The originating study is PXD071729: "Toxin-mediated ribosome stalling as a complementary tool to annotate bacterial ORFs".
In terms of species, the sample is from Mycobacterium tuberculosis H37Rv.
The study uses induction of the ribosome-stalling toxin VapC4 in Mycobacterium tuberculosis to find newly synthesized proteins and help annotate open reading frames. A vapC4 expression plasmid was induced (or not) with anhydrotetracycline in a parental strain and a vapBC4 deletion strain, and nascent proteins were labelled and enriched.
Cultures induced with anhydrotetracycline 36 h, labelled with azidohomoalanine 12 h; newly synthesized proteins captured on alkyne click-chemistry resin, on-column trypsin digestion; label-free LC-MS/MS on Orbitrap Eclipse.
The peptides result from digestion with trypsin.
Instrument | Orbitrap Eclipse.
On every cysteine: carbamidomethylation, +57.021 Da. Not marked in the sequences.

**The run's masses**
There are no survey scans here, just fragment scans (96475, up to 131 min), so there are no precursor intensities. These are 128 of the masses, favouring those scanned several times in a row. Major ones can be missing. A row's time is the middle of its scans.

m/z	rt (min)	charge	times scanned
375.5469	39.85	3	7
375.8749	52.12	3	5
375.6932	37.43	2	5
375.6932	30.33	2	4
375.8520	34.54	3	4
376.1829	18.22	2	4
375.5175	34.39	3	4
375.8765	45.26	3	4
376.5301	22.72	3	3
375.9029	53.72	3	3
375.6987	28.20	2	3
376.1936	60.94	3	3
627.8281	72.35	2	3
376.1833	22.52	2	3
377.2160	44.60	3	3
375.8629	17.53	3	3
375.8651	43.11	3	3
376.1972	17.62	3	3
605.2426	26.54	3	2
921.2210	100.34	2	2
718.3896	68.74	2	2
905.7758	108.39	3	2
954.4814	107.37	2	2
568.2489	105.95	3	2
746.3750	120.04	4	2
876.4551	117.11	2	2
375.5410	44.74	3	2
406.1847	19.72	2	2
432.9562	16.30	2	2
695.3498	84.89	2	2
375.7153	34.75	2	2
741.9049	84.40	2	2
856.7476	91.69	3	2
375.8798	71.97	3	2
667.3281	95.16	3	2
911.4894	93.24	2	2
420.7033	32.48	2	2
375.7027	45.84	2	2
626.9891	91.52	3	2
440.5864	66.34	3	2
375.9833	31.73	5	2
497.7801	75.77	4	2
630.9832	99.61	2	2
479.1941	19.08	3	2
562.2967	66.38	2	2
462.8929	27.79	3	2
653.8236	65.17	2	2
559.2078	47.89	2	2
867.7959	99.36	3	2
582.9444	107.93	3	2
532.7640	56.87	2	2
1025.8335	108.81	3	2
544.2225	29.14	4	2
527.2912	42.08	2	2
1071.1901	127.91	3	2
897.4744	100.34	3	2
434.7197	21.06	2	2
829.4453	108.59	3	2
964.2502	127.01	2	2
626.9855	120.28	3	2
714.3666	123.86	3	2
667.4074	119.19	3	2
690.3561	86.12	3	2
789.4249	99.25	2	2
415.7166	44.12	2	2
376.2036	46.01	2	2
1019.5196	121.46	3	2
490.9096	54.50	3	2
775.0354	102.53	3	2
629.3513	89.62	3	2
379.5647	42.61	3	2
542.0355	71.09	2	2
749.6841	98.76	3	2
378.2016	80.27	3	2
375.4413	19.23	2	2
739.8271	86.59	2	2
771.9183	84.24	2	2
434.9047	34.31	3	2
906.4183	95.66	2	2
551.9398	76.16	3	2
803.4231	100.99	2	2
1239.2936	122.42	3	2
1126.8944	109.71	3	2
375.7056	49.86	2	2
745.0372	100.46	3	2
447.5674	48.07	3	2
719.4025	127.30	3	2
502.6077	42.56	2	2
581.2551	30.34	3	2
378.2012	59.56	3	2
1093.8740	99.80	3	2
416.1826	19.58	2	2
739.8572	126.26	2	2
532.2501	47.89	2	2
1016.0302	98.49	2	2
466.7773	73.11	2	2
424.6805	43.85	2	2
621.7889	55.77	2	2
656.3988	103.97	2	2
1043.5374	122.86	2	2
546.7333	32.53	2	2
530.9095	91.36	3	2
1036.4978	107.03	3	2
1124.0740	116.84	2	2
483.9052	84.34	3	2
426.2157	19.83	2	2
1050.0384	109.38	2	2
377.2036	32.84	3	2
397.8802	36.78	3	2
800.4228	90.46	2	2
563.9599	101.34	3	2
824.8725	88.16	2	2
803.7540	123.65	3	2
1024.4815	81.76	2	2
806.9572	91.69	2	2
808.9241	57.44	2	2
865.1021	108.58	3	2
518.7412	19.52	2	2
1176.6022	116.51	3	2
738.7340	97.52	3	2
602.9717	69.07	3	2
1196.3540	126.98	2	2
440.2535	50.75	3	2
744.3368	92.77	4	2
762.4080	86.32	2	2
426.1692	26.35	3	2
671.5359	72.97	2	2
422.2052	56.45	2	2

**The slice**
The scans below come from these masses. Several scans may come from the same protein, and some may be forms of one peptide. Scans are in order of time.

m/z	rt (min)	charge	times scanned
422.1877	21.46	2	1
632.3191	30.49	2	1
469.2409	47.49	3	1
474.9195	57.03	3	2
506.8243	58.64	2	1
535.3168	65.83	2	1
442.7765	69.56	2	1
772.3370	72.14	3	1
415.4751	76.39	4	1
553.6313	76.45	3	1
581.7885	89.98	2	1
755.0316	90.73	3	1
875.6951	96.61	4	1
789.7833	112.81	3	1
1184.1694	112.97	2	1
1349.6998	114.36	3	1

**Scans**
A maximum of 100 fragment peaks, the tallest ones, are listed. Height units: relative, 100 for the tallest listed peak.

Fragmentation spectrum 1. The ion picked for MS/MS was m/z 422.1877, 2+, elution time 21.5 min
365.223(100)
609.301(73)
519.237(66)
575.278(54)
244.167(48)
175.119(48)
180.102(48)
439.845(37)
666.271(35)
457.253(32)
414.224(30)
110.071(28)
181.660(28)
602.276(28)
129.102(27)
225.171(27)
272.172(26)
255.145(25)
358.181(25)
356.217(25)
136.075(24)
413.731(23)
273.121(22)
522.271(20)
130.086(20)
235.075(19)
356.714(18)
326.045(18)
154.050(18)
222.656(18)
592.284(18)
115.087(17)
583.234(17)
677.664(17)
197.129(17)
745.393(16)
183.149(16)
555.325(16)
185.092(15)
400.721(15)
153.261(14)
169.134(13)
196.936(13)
Best match: SM[+15.9949]SSYPR (leaning, 70%)
Protein: Delta-aminolevulinic acid dehydratase (hemB, P9WMP5), if the peptide is right
Peak labels:
136.075,Y immonium
175.119,y1+
235.075,b2+
255.145,y2-NH3+
272.172,y2+
522.271,y4+
609.301,y5+

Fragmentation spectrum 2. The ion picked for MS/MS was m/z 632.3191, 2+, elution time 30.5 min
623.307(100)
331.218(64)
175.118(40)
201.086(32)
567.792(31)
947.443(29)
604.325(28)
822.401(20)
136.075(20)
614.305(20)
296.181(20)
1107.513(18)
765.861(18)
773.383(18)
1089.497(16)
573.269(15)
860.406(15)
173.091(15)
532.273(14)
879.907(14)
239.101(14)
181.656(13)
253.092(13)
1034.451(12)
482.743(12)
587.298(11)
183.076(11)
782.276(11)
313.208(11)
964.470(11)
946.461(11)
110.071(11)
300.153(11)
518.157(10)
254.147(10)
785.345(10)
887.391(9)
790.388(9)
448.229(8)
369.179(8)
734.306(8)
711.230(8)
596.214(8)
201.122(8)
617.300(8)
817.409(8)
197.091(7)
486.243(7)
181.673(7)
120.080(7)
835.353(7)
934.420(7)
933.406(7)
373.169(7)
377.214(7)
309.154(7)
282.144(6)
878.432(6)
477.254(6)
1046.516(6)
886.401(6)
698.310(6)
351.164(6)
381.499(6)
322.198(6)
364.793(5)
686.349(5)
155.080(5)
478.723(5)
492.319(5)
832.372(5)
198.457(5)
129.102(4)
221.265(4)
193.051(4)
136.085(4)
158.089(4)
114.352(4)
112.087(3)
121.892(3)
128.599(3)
Best match: EAVSSSLSGDRR (fairly confident, 90%)
Protein: Delta-aminolevulinic acid dehydratase (hemB, P9WMP5)
Peak labels:
112.087,R-NH3 immonium
158.089,y1-NH3+
173.091,a2+
175.118,y1+
183.076,b2-H2O+
201.086,b2+
201.122,int(SL)
282.144,b3-H2O+
300.153,b3+
313.208,y2-H2O+
331.218,y2+
369.179,b4-H2O+
373.169,int(LSGD)
482.743,y9++
486.243,y4-NH3+
532.273,y10++
567.792,y11++
573.269,y5-NH3+
623.307,precursor-H2O++
686.349,y6-NH3+
773.383,y7-NH3+
860.406,y8-NH3+
933.406,b10+
946.461,y9-H2O+
947.443,y9-NH3+
964.470,y9+
1046.516,y10-NH3+
1089.497,b11+

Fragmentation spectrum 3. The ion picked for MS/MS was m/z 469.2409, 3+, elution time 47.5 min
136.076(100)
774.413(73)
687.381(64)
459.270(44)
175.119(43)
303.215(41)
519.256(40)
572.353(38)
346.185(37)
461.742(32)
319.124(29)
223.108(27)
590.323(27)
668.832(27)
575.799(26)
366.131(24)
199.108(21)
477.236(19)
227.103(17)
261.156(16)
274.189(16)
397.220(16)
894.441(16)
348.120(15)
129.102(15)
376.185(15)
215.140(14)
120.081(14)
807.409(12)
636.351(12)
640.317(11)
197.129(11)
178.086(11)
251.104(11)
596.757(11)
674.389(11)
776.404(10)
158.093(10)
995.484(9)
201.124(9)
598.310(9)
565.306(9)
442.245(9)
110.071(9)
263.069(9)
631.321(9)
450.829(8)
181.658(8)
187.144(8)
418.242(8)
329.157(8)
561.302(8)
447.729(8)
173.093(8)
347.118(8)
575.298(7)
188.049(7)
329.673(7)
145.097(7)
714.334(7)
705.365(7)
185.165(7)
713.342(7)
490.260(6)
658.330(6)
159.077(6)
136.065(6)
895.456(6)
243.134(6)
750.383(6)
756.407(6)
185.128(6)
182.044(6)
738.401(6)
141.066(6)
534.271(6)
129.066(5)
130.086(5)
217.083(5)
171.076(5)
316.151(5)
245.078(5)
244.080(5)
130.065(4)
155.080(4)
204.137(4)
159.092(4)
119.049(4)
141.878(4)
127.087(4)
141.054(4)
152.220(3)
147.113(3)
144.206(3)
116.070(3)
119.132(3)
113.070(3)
Best match: PELATSGNAFDKR (confident, 99%)
Protein: Multicopper oxidase MmcO (mmcO, I6WZK7)
Peak labels:
120.081,F immonium
158.093,y1-NH3+
175.119,y1+
199.108,a2+
227.103,b2+
303.215,y2+
418.242,y3+
447.729,y8++
565.306,y4+
636.351,y5+
750.383,y6+
807.409,y7+
894.441,y8+
995.484,y9+

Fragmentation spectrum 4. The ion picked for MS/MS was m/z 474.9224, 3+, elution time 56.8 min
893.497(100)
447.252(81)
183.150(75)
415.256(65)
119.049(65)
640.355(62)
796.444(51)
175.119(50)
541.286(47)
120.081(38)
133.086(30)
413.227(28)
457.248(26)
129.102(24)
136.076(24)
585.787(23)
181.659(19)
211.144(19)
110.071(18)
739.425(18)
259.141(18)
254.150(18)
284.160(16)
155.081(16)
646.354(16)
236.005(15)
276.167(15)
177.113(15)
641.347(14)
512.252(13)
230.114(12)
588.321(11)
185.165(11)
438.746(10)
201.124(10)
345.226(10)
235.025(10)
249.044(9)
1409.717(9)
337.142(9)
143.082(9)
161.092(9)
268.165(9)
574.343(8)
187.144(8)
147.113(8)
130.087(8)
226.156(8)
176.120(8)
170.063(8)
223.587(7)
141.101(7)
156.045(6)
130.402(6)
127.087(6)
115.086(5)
Best match: PITSMPGVVQHTR (confident, 99%)
Protein: Delta-aminolevulinic acid dehydratase (hemB, P9WMP5)
Peak labels:
110.071,H immonium
127.087,int(PG-CO)
155.081,int(PG)
175.119,y1+
176.120,y1+ isotope
183.150,a2+
211.144,b2+
254.150,int(PGV)
259.141,y2-NH3+
276.167,y2+
413.227,y3+
447.252,y8++
512.252,b5-H2O+
541.286,y4+
640.355,y5+
739.425,y6+
796.444,y7+
893.497,y8+

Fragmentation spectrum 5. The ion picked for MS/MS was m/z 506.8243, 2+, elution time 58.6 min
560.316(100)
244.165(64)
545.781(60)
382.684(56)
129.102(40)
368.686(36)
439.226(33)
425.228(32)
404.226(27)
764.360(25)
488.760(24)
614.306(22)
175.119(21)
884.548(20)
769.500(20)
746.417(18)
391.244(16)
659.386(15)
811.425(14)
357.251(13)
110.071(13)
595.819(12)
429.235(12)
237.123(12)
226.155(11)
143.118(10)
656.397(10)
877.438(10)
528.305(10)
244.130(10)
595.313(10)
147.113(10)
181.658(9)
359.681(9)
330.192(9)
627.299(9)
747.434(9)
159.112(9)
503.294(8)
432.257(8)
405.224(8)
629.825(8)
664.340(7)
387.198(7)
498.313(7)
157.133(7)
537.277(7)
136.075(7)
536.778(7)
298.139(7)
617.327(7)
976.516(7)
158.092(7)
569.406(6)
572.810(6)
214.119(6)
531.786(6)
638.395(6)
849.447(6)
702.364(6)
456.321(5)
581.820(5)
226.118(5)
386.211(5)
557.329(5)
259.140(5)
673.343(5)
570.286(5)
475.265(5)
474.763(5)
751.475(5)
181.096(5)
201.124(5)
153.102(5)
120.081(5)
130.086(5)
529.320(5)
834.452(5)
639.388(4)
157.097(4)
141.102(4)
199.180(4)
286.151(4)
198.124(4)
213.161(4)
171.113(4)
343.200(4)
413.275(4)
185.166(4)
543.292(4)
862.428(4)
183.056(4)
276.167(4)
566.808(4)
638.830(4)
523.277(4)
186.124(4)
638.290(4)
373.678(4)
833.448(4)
Best match: KDTVIVLPK (fairly confident, 90%)
Protein: Multicopper oxidase MmcO (mmcO, I6WZK7)
Peak labels:
129.102,y1-H2O+
130.086,y1-NH3+
147.113,y1+
226.118,b2-H2O+
226.155,y2-H2O+
244.130,b2+
244.165,y2+
357.251,y3+
456.321,y4+
498.313,precursor-NH3++
557.329,b5+
569.406,y5+
638.395,b6-H2O+
656.397,b6+
751.475,b7-H2O+
884.548,y8+
Likely also present: ERHFGHIVNVSSVGVQTR [z=4] - y1+ 175.119, y2+ 276.167, b2+ 286.151, y3+ 404.226, y4+ 503.294, y5+ 560.316, b5+ 627.299, y6+ 659.386, y7+ 746.417, b6+ 764.360, y8+ 833.448, b8+ 976.516

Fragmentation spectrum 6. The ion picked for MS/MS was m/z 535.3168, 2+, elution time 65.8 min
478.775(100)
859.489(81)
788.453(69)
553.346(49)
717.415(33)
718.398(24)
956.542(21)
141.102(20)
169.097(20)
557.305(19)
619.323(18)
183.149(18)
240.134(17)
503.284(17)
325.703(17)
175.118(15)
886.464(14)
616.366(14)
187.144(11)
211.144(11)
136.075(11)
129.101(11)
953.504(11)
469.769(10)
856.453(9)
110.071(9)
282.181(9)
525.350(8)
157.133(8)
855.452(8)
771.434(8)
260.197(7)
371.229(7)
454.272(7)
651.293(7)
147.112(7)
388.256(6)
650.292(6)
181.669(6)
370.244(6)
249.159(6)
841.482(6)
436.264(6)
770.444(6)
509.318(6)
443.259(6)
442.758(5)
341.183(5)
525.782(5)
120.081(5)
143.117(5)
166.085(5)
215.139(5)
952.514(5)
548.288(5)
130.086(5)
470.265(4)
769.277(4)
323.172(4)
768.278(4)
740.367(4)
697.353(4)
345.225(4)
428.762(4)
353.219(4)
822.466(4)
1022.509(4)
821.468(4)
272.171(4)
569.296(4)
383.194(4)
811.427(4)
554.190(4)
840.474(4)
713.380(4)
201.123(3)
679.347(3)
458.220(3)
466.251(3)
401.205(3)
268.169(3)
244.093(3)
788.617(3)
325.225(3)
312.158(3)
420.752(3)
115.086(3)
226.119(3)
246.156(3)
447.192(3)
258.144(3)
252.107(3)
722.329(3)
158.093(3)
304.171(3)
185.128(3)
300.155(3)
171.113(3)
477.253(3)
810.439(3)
Best match: LPAATIDQLK (confident, 99%)
Protein: Cell surface glycolipoprotein MPT83 (mpt83, P9WNF3)
Peak labels:
129.101,y1-H2O+
130.086,y1-NH3+
141.102,int(PA-CO)
147.112,y1+
169.097,int(PA)
183.149,a2+
187.144,int(TI-CO)
211.144,b2+
215.139,int(TI)
240.134,int(PAA)
244.093,int(DQ)
260.197,y2+
282.181,b3+
325.225,a4+
341.183,int(PAAT)
353.219,b4+
370.244,y3-H2O+
371.229,y3-NH3+
388.256,y3+
469.769,y9-H2O++
470.265,y9-NH3++
478.775,y9++
503.284,y4+
569.296,int(PAATID)
616.366,y5+
717.415,y6+
770.444,y7-H2O+
788.453,y7+
810.439,b8+
841.482,y8-H2O+
859.489,y8+
956.542,y9+
Likely also present: ALDTLPDAVR [z=2] - y1+ 175.118, b2+ 185.128, b3+ 300.155, y3+ 345.225, b4+ 401.205, y5+ 557.305, y7+ 771.434, y8+ 886.464

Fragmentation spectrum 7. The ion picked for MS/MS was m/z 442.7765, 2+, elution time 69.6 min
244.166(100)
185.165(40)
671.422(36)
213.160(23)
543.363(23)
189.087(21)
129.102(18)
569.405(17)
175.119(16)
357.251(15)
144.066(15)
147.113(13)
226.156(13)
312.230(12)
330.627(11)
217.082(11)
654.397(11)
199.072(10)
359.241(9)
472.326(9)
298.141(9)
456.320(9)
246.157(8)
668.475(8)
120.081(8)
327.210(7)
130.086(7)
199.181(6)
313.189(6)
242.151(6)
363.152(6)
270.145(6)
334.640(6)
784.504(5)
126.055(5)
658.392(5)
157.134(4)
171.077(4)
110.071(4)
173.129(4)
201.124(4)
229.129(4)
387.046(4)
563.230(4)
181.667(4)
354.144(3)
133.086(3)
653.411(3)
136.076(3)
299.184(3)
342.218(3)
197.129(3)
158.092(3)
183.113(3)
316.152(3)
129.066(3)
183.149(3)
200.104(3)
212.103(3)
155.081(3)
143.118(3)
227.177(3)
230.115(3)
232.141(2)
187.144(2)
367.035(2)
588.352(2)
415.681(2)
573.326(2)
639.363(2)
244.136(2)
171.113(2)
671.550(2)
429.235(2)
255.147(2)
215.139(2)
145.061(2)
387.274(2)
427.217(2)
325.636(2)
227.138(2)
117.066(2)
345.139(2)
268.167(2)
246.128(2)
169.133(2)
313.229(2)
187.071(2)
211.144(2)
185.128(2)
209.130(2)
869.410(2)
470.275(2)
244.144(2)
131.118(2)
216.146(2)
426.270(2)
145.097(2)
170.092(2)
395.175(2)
Against scan 5, the neutral mass is about 128.10 Da lighter. Shared peaks include scan 5's y1+, y2+, y3+, y4+ and y5+. Shifted by that mass: scan 5's b5+ to 429.235 (b4+ here).
Best match: DTVIVLPK (confident, 99%)
Protein: Multicopper oxidase MmcO (mmcO, I6WZK7)
Peak labels:
129.102,y1-H2O+
130.086,y1-NH3+
147.113,y1+
189.087,a2+
199.072,b2-H2O+
217.082,b2+
226.156,y2-H2O+
227.138,y2-NH3+
244.166,y2+
298.141,b3-H2O+
312.230,int(VIV)
316.152,b3+
357.251,y3+
429.235,b4+
456.320,y4+
569.405,y5+
668.475,y6+
Likely also present: VLQALLAR [z=2] - y1+ 175.119, b2+ 213.160, y2+ 246.157, y3+ 359.241, y4+ 472.326, y5+ 543.363, y6+ 671.422, y7+ 784.504

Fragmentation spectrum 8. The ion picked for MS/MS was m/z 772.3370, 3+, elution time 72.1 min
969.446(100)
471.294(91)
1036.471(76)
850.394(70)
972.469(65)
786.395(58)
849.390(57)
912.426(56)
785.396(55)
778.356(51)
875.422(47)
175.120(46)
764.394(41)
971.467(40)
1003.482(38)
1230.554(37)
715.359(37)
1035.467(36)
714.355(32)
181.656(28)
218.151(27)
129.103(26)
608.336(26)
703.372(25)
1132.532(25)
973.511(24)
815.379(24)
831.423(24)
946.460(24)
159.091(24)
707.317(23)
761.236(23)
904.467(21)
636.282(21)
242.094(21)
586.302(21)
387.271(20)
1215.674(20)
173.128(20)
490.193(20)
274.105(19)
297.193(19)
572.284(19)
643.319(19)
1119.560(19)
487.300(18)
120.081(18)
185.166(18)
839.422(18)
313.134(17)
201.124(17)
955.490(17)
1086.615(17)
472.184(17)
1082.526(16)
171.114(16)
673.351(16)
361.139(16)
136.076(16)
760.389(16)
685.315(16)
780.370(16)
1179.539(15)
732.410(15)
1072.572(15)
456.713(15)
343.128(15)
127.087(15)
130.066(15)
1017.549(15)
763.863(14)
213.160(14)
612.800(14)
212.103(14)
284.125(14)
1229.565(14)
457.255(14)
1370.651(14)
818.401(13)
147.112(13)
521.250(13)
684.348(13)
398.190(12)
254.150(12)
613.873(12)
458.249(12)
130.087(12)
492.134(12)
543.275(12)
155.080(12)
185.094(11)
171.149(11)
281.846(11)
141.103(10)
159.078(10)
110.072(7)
Best match: NDM[+15.9949]DGTEPATANIGPGGDFTYR (fairly confident, 90%)
Protein: Multicopper oxidase MmcO (mmcO, I6WZK7)
Peak labels:
120.081,F immonium
136.076,Y immonium
175.120,y1+
456.713,y8++
492.134,b4+
586.302,y4+
761.236,b7-H2O+
815.379,y7+
875.422,y17-NH3++
912.426,y8+
969.446,y9+
1082.526,y10+
1179.539,y11-NH3+
Likely also present: VVVTKDETTIVEGAGDTDAIAGR [z=3] - y5+ 487.300, y7+ 703.372, y8+ 818.401, y10+ 946.460, y11+ 1003.482, b10+ 1086.615, y12+ 1132.532

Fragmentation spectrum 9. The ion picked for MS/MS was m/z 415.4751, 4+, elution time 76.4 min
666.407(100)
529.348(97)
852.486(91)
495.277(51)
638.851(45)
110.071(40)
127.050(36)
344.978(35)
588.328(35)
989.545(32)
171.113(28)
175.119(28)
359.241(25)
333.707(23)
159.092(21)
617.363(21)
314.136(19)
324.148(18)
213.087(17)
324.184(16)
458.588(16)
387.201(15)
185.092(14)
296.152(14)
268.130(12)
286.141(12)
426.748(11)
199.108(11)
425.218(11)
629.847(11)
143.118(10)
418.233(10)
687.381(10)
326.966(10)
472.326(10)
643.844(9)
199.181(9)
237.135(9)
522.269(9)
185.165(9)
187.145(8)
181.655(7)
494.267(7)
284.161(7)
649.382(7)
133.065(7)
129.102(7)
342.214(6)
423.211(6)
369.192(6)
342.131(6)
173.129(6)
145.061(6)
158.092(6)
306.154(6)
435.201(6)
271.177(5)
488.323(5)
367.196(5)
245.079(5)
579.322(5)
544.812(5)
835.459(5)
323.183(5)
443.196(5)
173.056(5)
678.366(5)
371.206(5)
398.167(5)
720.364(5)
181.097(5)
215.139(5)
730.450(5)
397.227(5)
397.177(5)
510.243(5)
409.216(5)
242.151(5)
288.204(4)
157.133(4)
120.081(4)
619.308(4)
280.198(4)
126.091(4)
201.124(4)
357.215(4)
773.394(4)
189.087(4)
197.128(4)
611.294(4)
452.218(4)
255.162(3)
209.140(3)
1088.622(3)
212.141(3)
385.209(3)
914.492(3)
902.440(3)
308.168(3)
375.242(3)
Best match: LGDPTSVHWHGIALR (confident, 99%)
Protein: Multicopper oxidase MmcO (mmcO, I6WZK7)
Peak labels:
110.071,H immonium
143.118,a2+
145.061,int(GD-CO)
158.092,y1-NH3+
159.092,W immonium
171.113,b2+
173.056,int(GD)
175.119,y1+
181.097,int(PT-H2O)
185.092,int(DP-CO)
189.087,int(TS)
199.108,int(PT)
209.140,int(VH-CO)
213.087,int(DP)
237.135,int(VH)
242.151,int(GIA)
268.130,b3-H2O+
271.177,y2-NH3+
286.141,b3+
288.204,y2+
296.152,int(HW-CO)
314.136,int(DPT)
324.148,int(HW)
333.707,y6++
342.214,y3-NH3+
359.241,y3+
385.209,int(PTSV)
418.233,y7-NH3++
425.218,int(TSVH)
426.748,y7++
458.588,y12+++
472.326,y4+
495.277,y8++
522.269,int(PTSVH)
529.348,y5+
544.812,y9++
579.322,y10-H2O++
588.328,y10++
629.847,y11-H2O++
638.851,y11++
649.382,y6-NH3+
666.407,y6+
678.366,y12-H2O++
687.381,y12++
835.459,y7-NH3+
852.486,y7+
989.545,y8+
1088.622,y9+

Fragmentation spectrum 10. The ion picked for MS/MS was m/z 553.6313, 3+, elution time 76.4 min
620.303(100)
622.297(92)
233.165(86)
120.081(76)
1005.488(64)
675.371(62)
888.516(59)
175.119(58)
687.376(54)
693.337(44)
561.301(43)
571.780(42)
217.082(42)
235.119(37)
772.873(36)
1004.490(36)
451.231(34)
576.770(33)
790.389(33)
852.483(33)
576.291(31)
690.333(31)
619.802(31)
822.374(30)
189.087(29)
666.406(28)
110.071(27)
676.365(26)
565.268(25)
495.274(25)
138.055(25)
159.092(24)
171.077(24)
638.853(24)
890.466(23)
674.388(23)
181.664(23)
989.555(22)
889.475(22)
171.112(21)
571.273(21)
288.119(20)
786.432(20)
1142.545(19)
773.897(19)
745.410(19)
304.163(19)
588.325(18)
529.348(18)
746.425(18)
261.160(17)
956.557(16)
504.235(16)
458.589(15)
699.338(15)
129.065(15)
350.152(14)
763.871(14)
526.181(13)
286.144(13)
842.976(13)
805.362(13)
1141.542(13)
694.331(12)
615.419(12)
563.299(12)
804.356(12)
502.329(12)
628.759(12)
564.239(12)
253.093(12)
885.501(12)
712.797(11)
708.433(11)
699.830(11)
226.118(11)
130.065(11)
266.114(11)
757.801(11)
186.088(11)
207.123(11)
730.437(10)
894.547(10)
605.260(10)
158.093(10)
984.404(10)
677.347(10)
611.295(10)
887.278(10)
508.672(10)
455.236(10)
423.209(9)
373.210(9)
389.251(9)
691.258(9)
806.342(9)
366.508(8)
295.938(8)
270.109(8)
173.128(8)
Same neutral mass as scan 9, at another charge and at about the same time. The peaks in common include that scan's y6+, y7+, y8+, y8++, y10++, y11++, y12++ and y12+++.
Best match: LGDPTSVHWHGIALR (confident, 99%)
Protein: Multicopper oxidase MmcO (mmcO, I6WZK7)
Peak labels:
110.071,H immonium
158.093,y1-NH3+
159.092,W immonium
171.112,b2+
175.119,y1+
286.144,b3+
458.589,y12+++
495.274,y8++
529.348,y5+
571.273,b6+
588.325,y10++
638.853,y11++
666.406,y6+
677.347,b13-H2O++
687.376,y12++
852.483,y7+
989.555,y8+
Likely also present: IFGTPHDVDVGALCR [z=3] - b2+ 261.160, y5+ 576.291, y7+ 790.389, y9+ 1004.490, y10+ 1141.542

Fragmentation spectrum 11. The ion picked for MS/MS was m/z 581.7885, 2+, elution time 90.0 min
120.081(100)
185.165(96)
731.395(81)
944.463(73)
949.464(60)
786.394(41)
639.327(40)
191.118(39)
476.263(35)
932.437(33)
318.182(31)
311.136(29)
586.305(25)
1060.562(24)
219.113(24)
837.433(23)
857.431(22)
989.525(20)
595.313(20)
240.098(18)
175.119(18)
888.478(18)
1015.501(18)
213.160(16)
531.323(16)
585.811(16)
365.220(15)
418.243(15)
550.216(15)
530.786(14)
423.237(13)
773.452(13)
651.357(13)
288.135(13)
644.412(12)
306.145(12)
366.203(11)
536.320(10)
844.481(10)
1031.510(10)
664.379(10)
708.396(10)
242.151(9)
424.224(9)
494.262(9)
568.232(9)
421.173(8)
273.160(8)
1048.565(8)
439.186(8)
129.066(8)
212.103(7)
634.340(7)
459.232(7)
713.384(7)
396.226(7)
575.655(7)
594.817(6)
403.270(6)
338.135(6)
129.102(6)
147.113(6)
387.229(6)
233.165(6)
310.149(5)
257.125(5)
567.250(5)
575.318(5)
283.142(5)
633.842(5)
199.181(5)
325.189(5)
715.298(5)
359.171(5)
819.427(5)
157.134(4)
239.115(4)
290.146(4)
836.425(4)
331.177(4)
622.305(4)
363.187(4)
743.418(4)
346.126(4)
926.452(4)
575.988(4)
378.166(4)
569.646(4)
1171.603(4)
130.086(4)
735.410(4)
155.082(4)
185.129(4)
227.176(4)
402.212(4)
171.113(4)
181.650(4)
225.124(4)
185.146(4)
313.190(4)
Best match: FASAFYGPFR (confident, 99%)
Protein: Delta-aminolevulinic acid dehydratase (hemB, P9WMP5)
Peak labels:
120.081,F immonium
175.119,y1+
191.118,a2+
219.113,b2+
288.135,b3-H2O+
306.145,b3+
359.171,b4-H2O+
402.212,y3-NH3+
459.232,y4-NH3+
476.263,y4+
622.305,y5-NH3+
639.327,y5+
786.394,y6+
857.431,y7+
926.452,y8-H2O+
944.463,y8+
1015.501,y9+
Likely also present: LGFLPGTLSEK [z=2] - y1+ 147.113, b2+ 171.113, b3+ 318.182, y3+ 363.187, y6+ 634.340, y7+ 731.395, y8+ 844.481, y10+ 1048.565

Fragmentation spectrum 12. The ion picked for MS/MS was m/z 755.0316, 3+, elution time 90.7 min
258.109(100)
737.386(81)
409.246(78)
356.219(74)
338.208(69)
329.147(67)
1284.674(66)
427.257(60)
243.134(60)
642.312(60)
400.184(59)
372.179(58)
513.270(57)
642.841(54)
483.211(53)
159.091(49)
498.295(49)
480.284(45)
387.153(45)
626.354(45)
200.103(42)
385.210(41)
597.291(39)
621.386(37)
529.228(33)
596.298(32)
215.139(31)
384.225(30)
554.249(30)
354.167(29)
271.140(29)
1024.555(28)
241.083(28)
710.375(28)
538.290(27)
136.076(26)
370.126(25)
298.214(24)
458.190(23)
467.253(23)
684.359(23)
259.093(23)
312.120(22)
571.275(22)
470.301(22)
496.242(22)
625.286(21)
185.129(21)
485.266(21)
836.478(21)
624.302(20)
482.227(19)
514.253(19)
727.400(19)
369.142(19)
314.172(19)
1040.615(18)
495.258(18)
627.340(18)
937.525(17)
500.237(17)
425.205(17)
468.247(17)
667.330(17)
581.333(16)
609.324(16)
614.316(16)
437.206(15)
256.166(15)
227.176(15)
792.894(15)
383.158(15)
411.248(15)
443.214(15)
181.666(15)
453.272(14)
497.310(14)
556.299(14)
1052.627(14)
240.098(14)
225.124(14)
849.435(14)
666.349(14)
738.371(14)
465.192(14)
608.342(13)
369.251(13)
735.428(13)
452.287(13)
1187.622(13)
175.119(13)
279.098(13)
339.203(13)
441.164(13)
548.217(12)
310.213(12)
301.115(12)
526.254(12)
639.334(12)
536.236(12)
Best match: YDWTINGEPYSTTNPLHVR (fairly confident, 90%)
Protein: Multicopper oxidase MmcO (mmcO, I6WZK7)
Peak labels:
136.076,Y immonium
159.091,W immonium
175.119,y1+
279.098,b2+
411.248,y3+
548.217,b4-H2O+
621.386,y5+
642.841,y11++
735.428,y6+
792.894,y14++
836.478,y7+
849.435,y15++
937.525,y8+
1024.555,y9+
1187.622,y10+
1284.674,y11+

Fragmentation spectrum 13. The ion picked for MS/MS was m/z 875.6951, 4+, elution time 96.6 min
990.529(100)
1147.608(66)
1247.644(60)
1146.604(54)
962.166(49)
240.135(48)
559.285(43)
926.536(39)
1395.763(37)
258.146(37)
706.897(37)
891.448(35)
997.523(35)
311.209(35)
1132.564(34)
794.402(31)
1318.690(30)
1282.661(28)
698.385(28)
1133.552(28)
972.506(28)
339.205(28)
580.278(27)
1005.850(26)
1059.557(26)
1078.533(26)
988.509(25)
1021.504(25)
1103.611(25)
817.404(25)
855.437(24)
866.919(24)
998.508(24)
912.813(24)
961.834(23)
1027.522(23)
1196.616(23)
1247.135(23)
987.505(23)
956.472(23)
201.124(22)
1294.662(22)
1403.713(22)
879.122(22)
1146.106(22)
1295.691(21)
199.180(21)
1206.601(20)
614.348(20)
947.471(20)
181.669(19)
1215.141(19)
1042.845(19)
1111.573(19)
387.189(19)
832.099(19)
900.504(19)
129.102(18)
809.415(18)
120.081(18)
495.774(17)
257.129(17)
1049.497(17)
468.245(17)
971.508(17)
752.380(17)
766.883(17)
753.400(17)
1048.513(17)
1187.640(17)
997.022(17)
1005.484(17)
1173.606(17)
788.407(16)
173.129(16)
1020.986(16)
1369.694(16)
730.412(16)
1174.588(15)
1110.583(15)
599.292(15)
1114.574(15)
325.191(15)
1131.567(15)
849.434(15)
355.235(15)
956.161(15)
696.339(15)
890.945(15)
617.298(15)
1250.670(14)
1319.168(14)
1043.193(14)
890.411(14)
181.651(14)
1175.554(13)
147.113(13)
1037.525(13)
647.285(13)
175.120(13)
Best match: VGTVEMFTAATTANLGRPEPTHDLPVTLGGTM[+15.9949]AK (fairly confident, 90%)
Protein: Multicopper oxidase MmcO (mmcO, I6WZK7)
Peak labels:
120.081,F immonium
129.102,a2+
147.113,y1+
201.124,y2-NH3+
240.135,b3-H2O+
258.146,b3+
339.205,b4-H2O+
387.189,int(GTVE)
468.245,b5-H2O+
495.774,y10++
580.278,y6+
599.292,b6-H2O+
617.298,b6+
730.412,y8-CH4SO+
794.402,y8+
855.437,y25+++
879.122,y26+++
912.813,y27+++
926.536,y10-CH4SO+
961.834,y28+++
962.166,y28+++ isotope
972.506,y10-H2O+
988.509,y19-NH3++
990.529,y10+
997.022,y19++
997.523,y19++ isotope
1048.513,y30+++
1103.611,y11+
1110.583,y21++
1132.564,b22-H2O++
1146.106,y22++
1146.604,y22++ isotope
1196.616,y23++
1215.141,y24-CH4SO++
1247.135,y24++
1247.644,y24++ isotope
1250.670,y25-CH4SO++
1282.661,y25++

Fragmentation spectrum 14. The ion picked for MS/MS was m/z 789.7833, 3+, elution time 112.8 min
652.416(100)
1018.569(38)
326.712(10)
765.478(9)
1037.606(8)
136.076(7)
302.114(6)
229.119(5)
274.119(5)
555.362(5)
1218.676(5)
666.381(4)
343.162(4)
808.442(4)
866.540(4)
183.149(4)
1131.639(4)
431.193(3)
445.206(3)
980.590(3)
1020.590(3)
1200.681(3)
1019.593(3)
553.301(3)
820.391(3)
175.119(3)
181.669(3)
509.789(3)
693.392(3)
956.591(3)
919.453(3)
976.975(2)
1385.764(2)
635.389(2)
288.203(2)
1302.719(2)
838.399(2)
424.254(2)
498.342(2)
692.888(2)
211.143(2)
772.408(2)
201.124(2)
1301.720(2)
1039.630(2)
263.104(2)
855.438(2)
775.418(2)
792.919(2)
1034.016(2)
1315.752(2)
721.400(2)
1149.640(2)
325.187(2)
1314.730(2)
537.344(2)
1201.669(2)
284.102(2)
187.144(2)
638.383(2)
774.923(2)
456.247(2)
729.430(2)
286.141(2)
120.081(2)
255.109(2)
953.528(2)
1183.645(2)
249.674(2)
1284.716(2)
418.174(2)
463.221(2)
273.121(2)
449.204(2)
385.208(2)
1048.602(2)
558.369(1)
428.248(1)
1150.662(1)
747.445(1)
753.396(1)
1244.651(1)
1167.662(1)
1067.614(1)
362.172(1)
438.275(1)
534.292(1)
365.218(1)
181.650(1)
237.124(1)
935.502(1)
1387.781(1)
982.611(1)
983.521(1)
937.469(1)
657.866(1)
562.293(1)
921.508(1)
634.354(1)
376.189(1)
Best match: IDLGGPIVSTLTYGNTIPGPLIR (confident, 99%)
Protein: Multicopper oxidase MmcO (mmcO, I6WZK7)
Peak labels:
136.076,Y immonium
175.119,y1+
183.149,int(PI-CO)
201.124,a2+
211.143,int(PI)
229.119,b2+
249.674,y4++
255.109,int(GNT-H2O)
273.121,int(GNT)
286.141,int(DLG)
288.203,y2+
325.187,int(LGGP)
326.712,y6++
343.162,int(DLGG)
365.218,int(IPGP)
428.248,a5+
456.247,b5+
498.342,y4+
553.301,b6+
555.362,y5+
635.389,y6-NH3+
652.416,y6+
666.381,b7+
747.445,b8-H2O+
866.540,y8+
953.528,b10+
980.590,y9+
1019.593,y10-H2O+
1020.590,y10-NH3+
1037.606,y10+
1048.602,b11-H2O+
1149.640,b12-H2O+
1167.662,b12+
1183.645,y11-NH3+
1200.681,y11+
1301.720,y12+
1302.719,y12+ isotope
Likely also present: FDVSLPLSAISGFAR [z=2] - b2+ 263.104, b3+ 362.172, b4+ 449.204, y7+ 721.400, y10+ 1018.569

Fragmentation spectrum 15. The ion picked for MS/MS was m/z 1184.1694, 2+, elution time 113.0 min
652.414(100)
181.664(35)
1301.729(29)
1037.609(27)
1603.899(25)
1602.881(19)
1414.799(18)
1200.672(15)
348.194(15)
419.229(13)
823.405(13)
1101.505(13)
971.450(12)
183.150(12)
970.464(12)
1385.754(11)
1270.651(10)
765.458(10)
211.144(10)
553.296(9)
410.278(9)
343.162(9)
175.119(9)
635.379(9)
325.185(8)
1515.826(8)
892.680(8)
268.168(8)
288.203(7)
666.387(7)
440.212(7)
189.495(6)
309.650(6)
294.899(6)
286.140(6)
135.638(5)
The same neutral mass as scan 14, in a different charge state and at about the same time. Shared peaks include that scan's b6+, b7+, y1+, y2+, y6+, y10+, y11+ and y12+.
Best match: IDLGGPIVSTLTYGNTIPGPLIR (confident, 99%)
Protein: Multicopper oxidase MmcO (mmcO, I6WZK7)
Peak labels:
175.119,y1+
183.150,int(PI-CO)
211.144,int(PI)
268.168,int(GPI)
286.140,int(DLG)
288.203,y2+
325.185,int(LGGP)
343.162,int(DLGG)
553.296,b6+
635.379,y6-NH3+
652.414,y6+
666.387,b7+
765.458,b8+
1037.609,y10+
1200.672,y11+
1301.729,y12+
1414.799,y13+
1515.826,y14+
1602.881,y15+
Likely also present: ALYAIVPGPGSVVGTAITDNCDYLMFTGSSATGSR [z=3] - b3+ 348.194, b4+ 419.229, y10+ 970.464, y11+ 1101.505

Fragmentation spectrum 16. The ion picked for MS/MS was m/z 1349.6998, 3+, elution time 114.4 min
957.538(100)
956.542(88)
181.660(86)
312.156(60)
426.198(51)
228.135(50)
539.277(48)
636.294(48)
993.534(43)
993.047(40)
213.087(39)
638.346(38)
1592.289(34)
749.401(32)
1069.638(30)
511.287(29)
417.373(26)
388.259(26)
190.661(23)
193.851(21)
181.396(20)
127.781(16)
Best match: LNPDVNLVDTLNGGEYTVFAPTNAAFDKLPAATIDQLK selected as M+1 (tentative, 55%)
Protein: Cell surface glycolipoprotein MPT83 (mpt83, P9WNF3), if the peptide is right
Peak labels:
213.087,int(PD)
228.135,b2+
312.156,int(PDV)
388.259,y3+
539.277,b5+
636.294,b6-NH3+
749.401,b7-NH3+
956.542,y9+
957.538,y18++
993.047,y19++
1069.638,y10+

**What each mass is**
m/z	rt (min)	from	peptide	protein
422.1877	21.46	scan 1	SM[+15.9949]SSYPR (uncertain)	hemB, if the peptide is right
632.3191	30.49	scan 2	EAVSSSLSGDRR	hemB
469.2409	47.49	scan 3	PELATSGNAFDKR	mmcO
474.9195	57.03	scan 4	PITSMPGVVQHTR	hemB
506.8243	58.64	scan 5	KDTVIVLPK	mmcO
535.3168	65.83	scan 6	LPAATIDQLK	mpt83
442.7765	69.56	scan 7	DTVIVLPK	mmcO
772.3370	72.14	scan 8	NDM[+15.9949]DGTEPATANIGPGGDFTYR	mmcO
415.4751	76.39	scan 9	LGDPTSVHWHGIALR	mmcO
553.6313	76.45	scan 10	LGDPTSVHWHGIALR	mmcO
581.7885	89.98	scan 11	FASAFYGPFR	hemB
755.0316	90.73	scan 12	YDWTINGEPYSTTNPLHVR	mmcO
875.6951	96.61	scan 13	VGTVEMFTAATTANLGRPEPTHDLPVTLGGTM[+15.9949]AK	mmcO
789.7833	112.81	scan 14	IDLGGPIVSTLTYGNTIPGPLIR	mmcO
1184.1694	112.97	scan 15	IDLGGPIVSTLTYGNTIPGPLIR	mmcO
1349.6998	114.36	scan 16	LNPDVNLVDTLNGGEYTVFAPTNAAFDKLPAATIDQLK selected as M+1 (uncertain)	mpt83, if the peptide is right

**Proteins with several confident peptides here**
- Scans 2, 4 and 11: 3 peptides of Delta-aminolevulinic acid dehydratase (hemB, P9WMP5). These scans cover residues 49-61 and 203-224 of its 329 residues. Scan 1 may belong here too.
- Scans 3, 5, 7, 8, 9, 10, 12, 13, 14 and 15: 8 peptides of Multicopper oxidase MmcO (mmcO, I6WZK7). These scans cover residues 2-14, 76-98, 113-149, 368-420 and 459-467 of its 504 residues.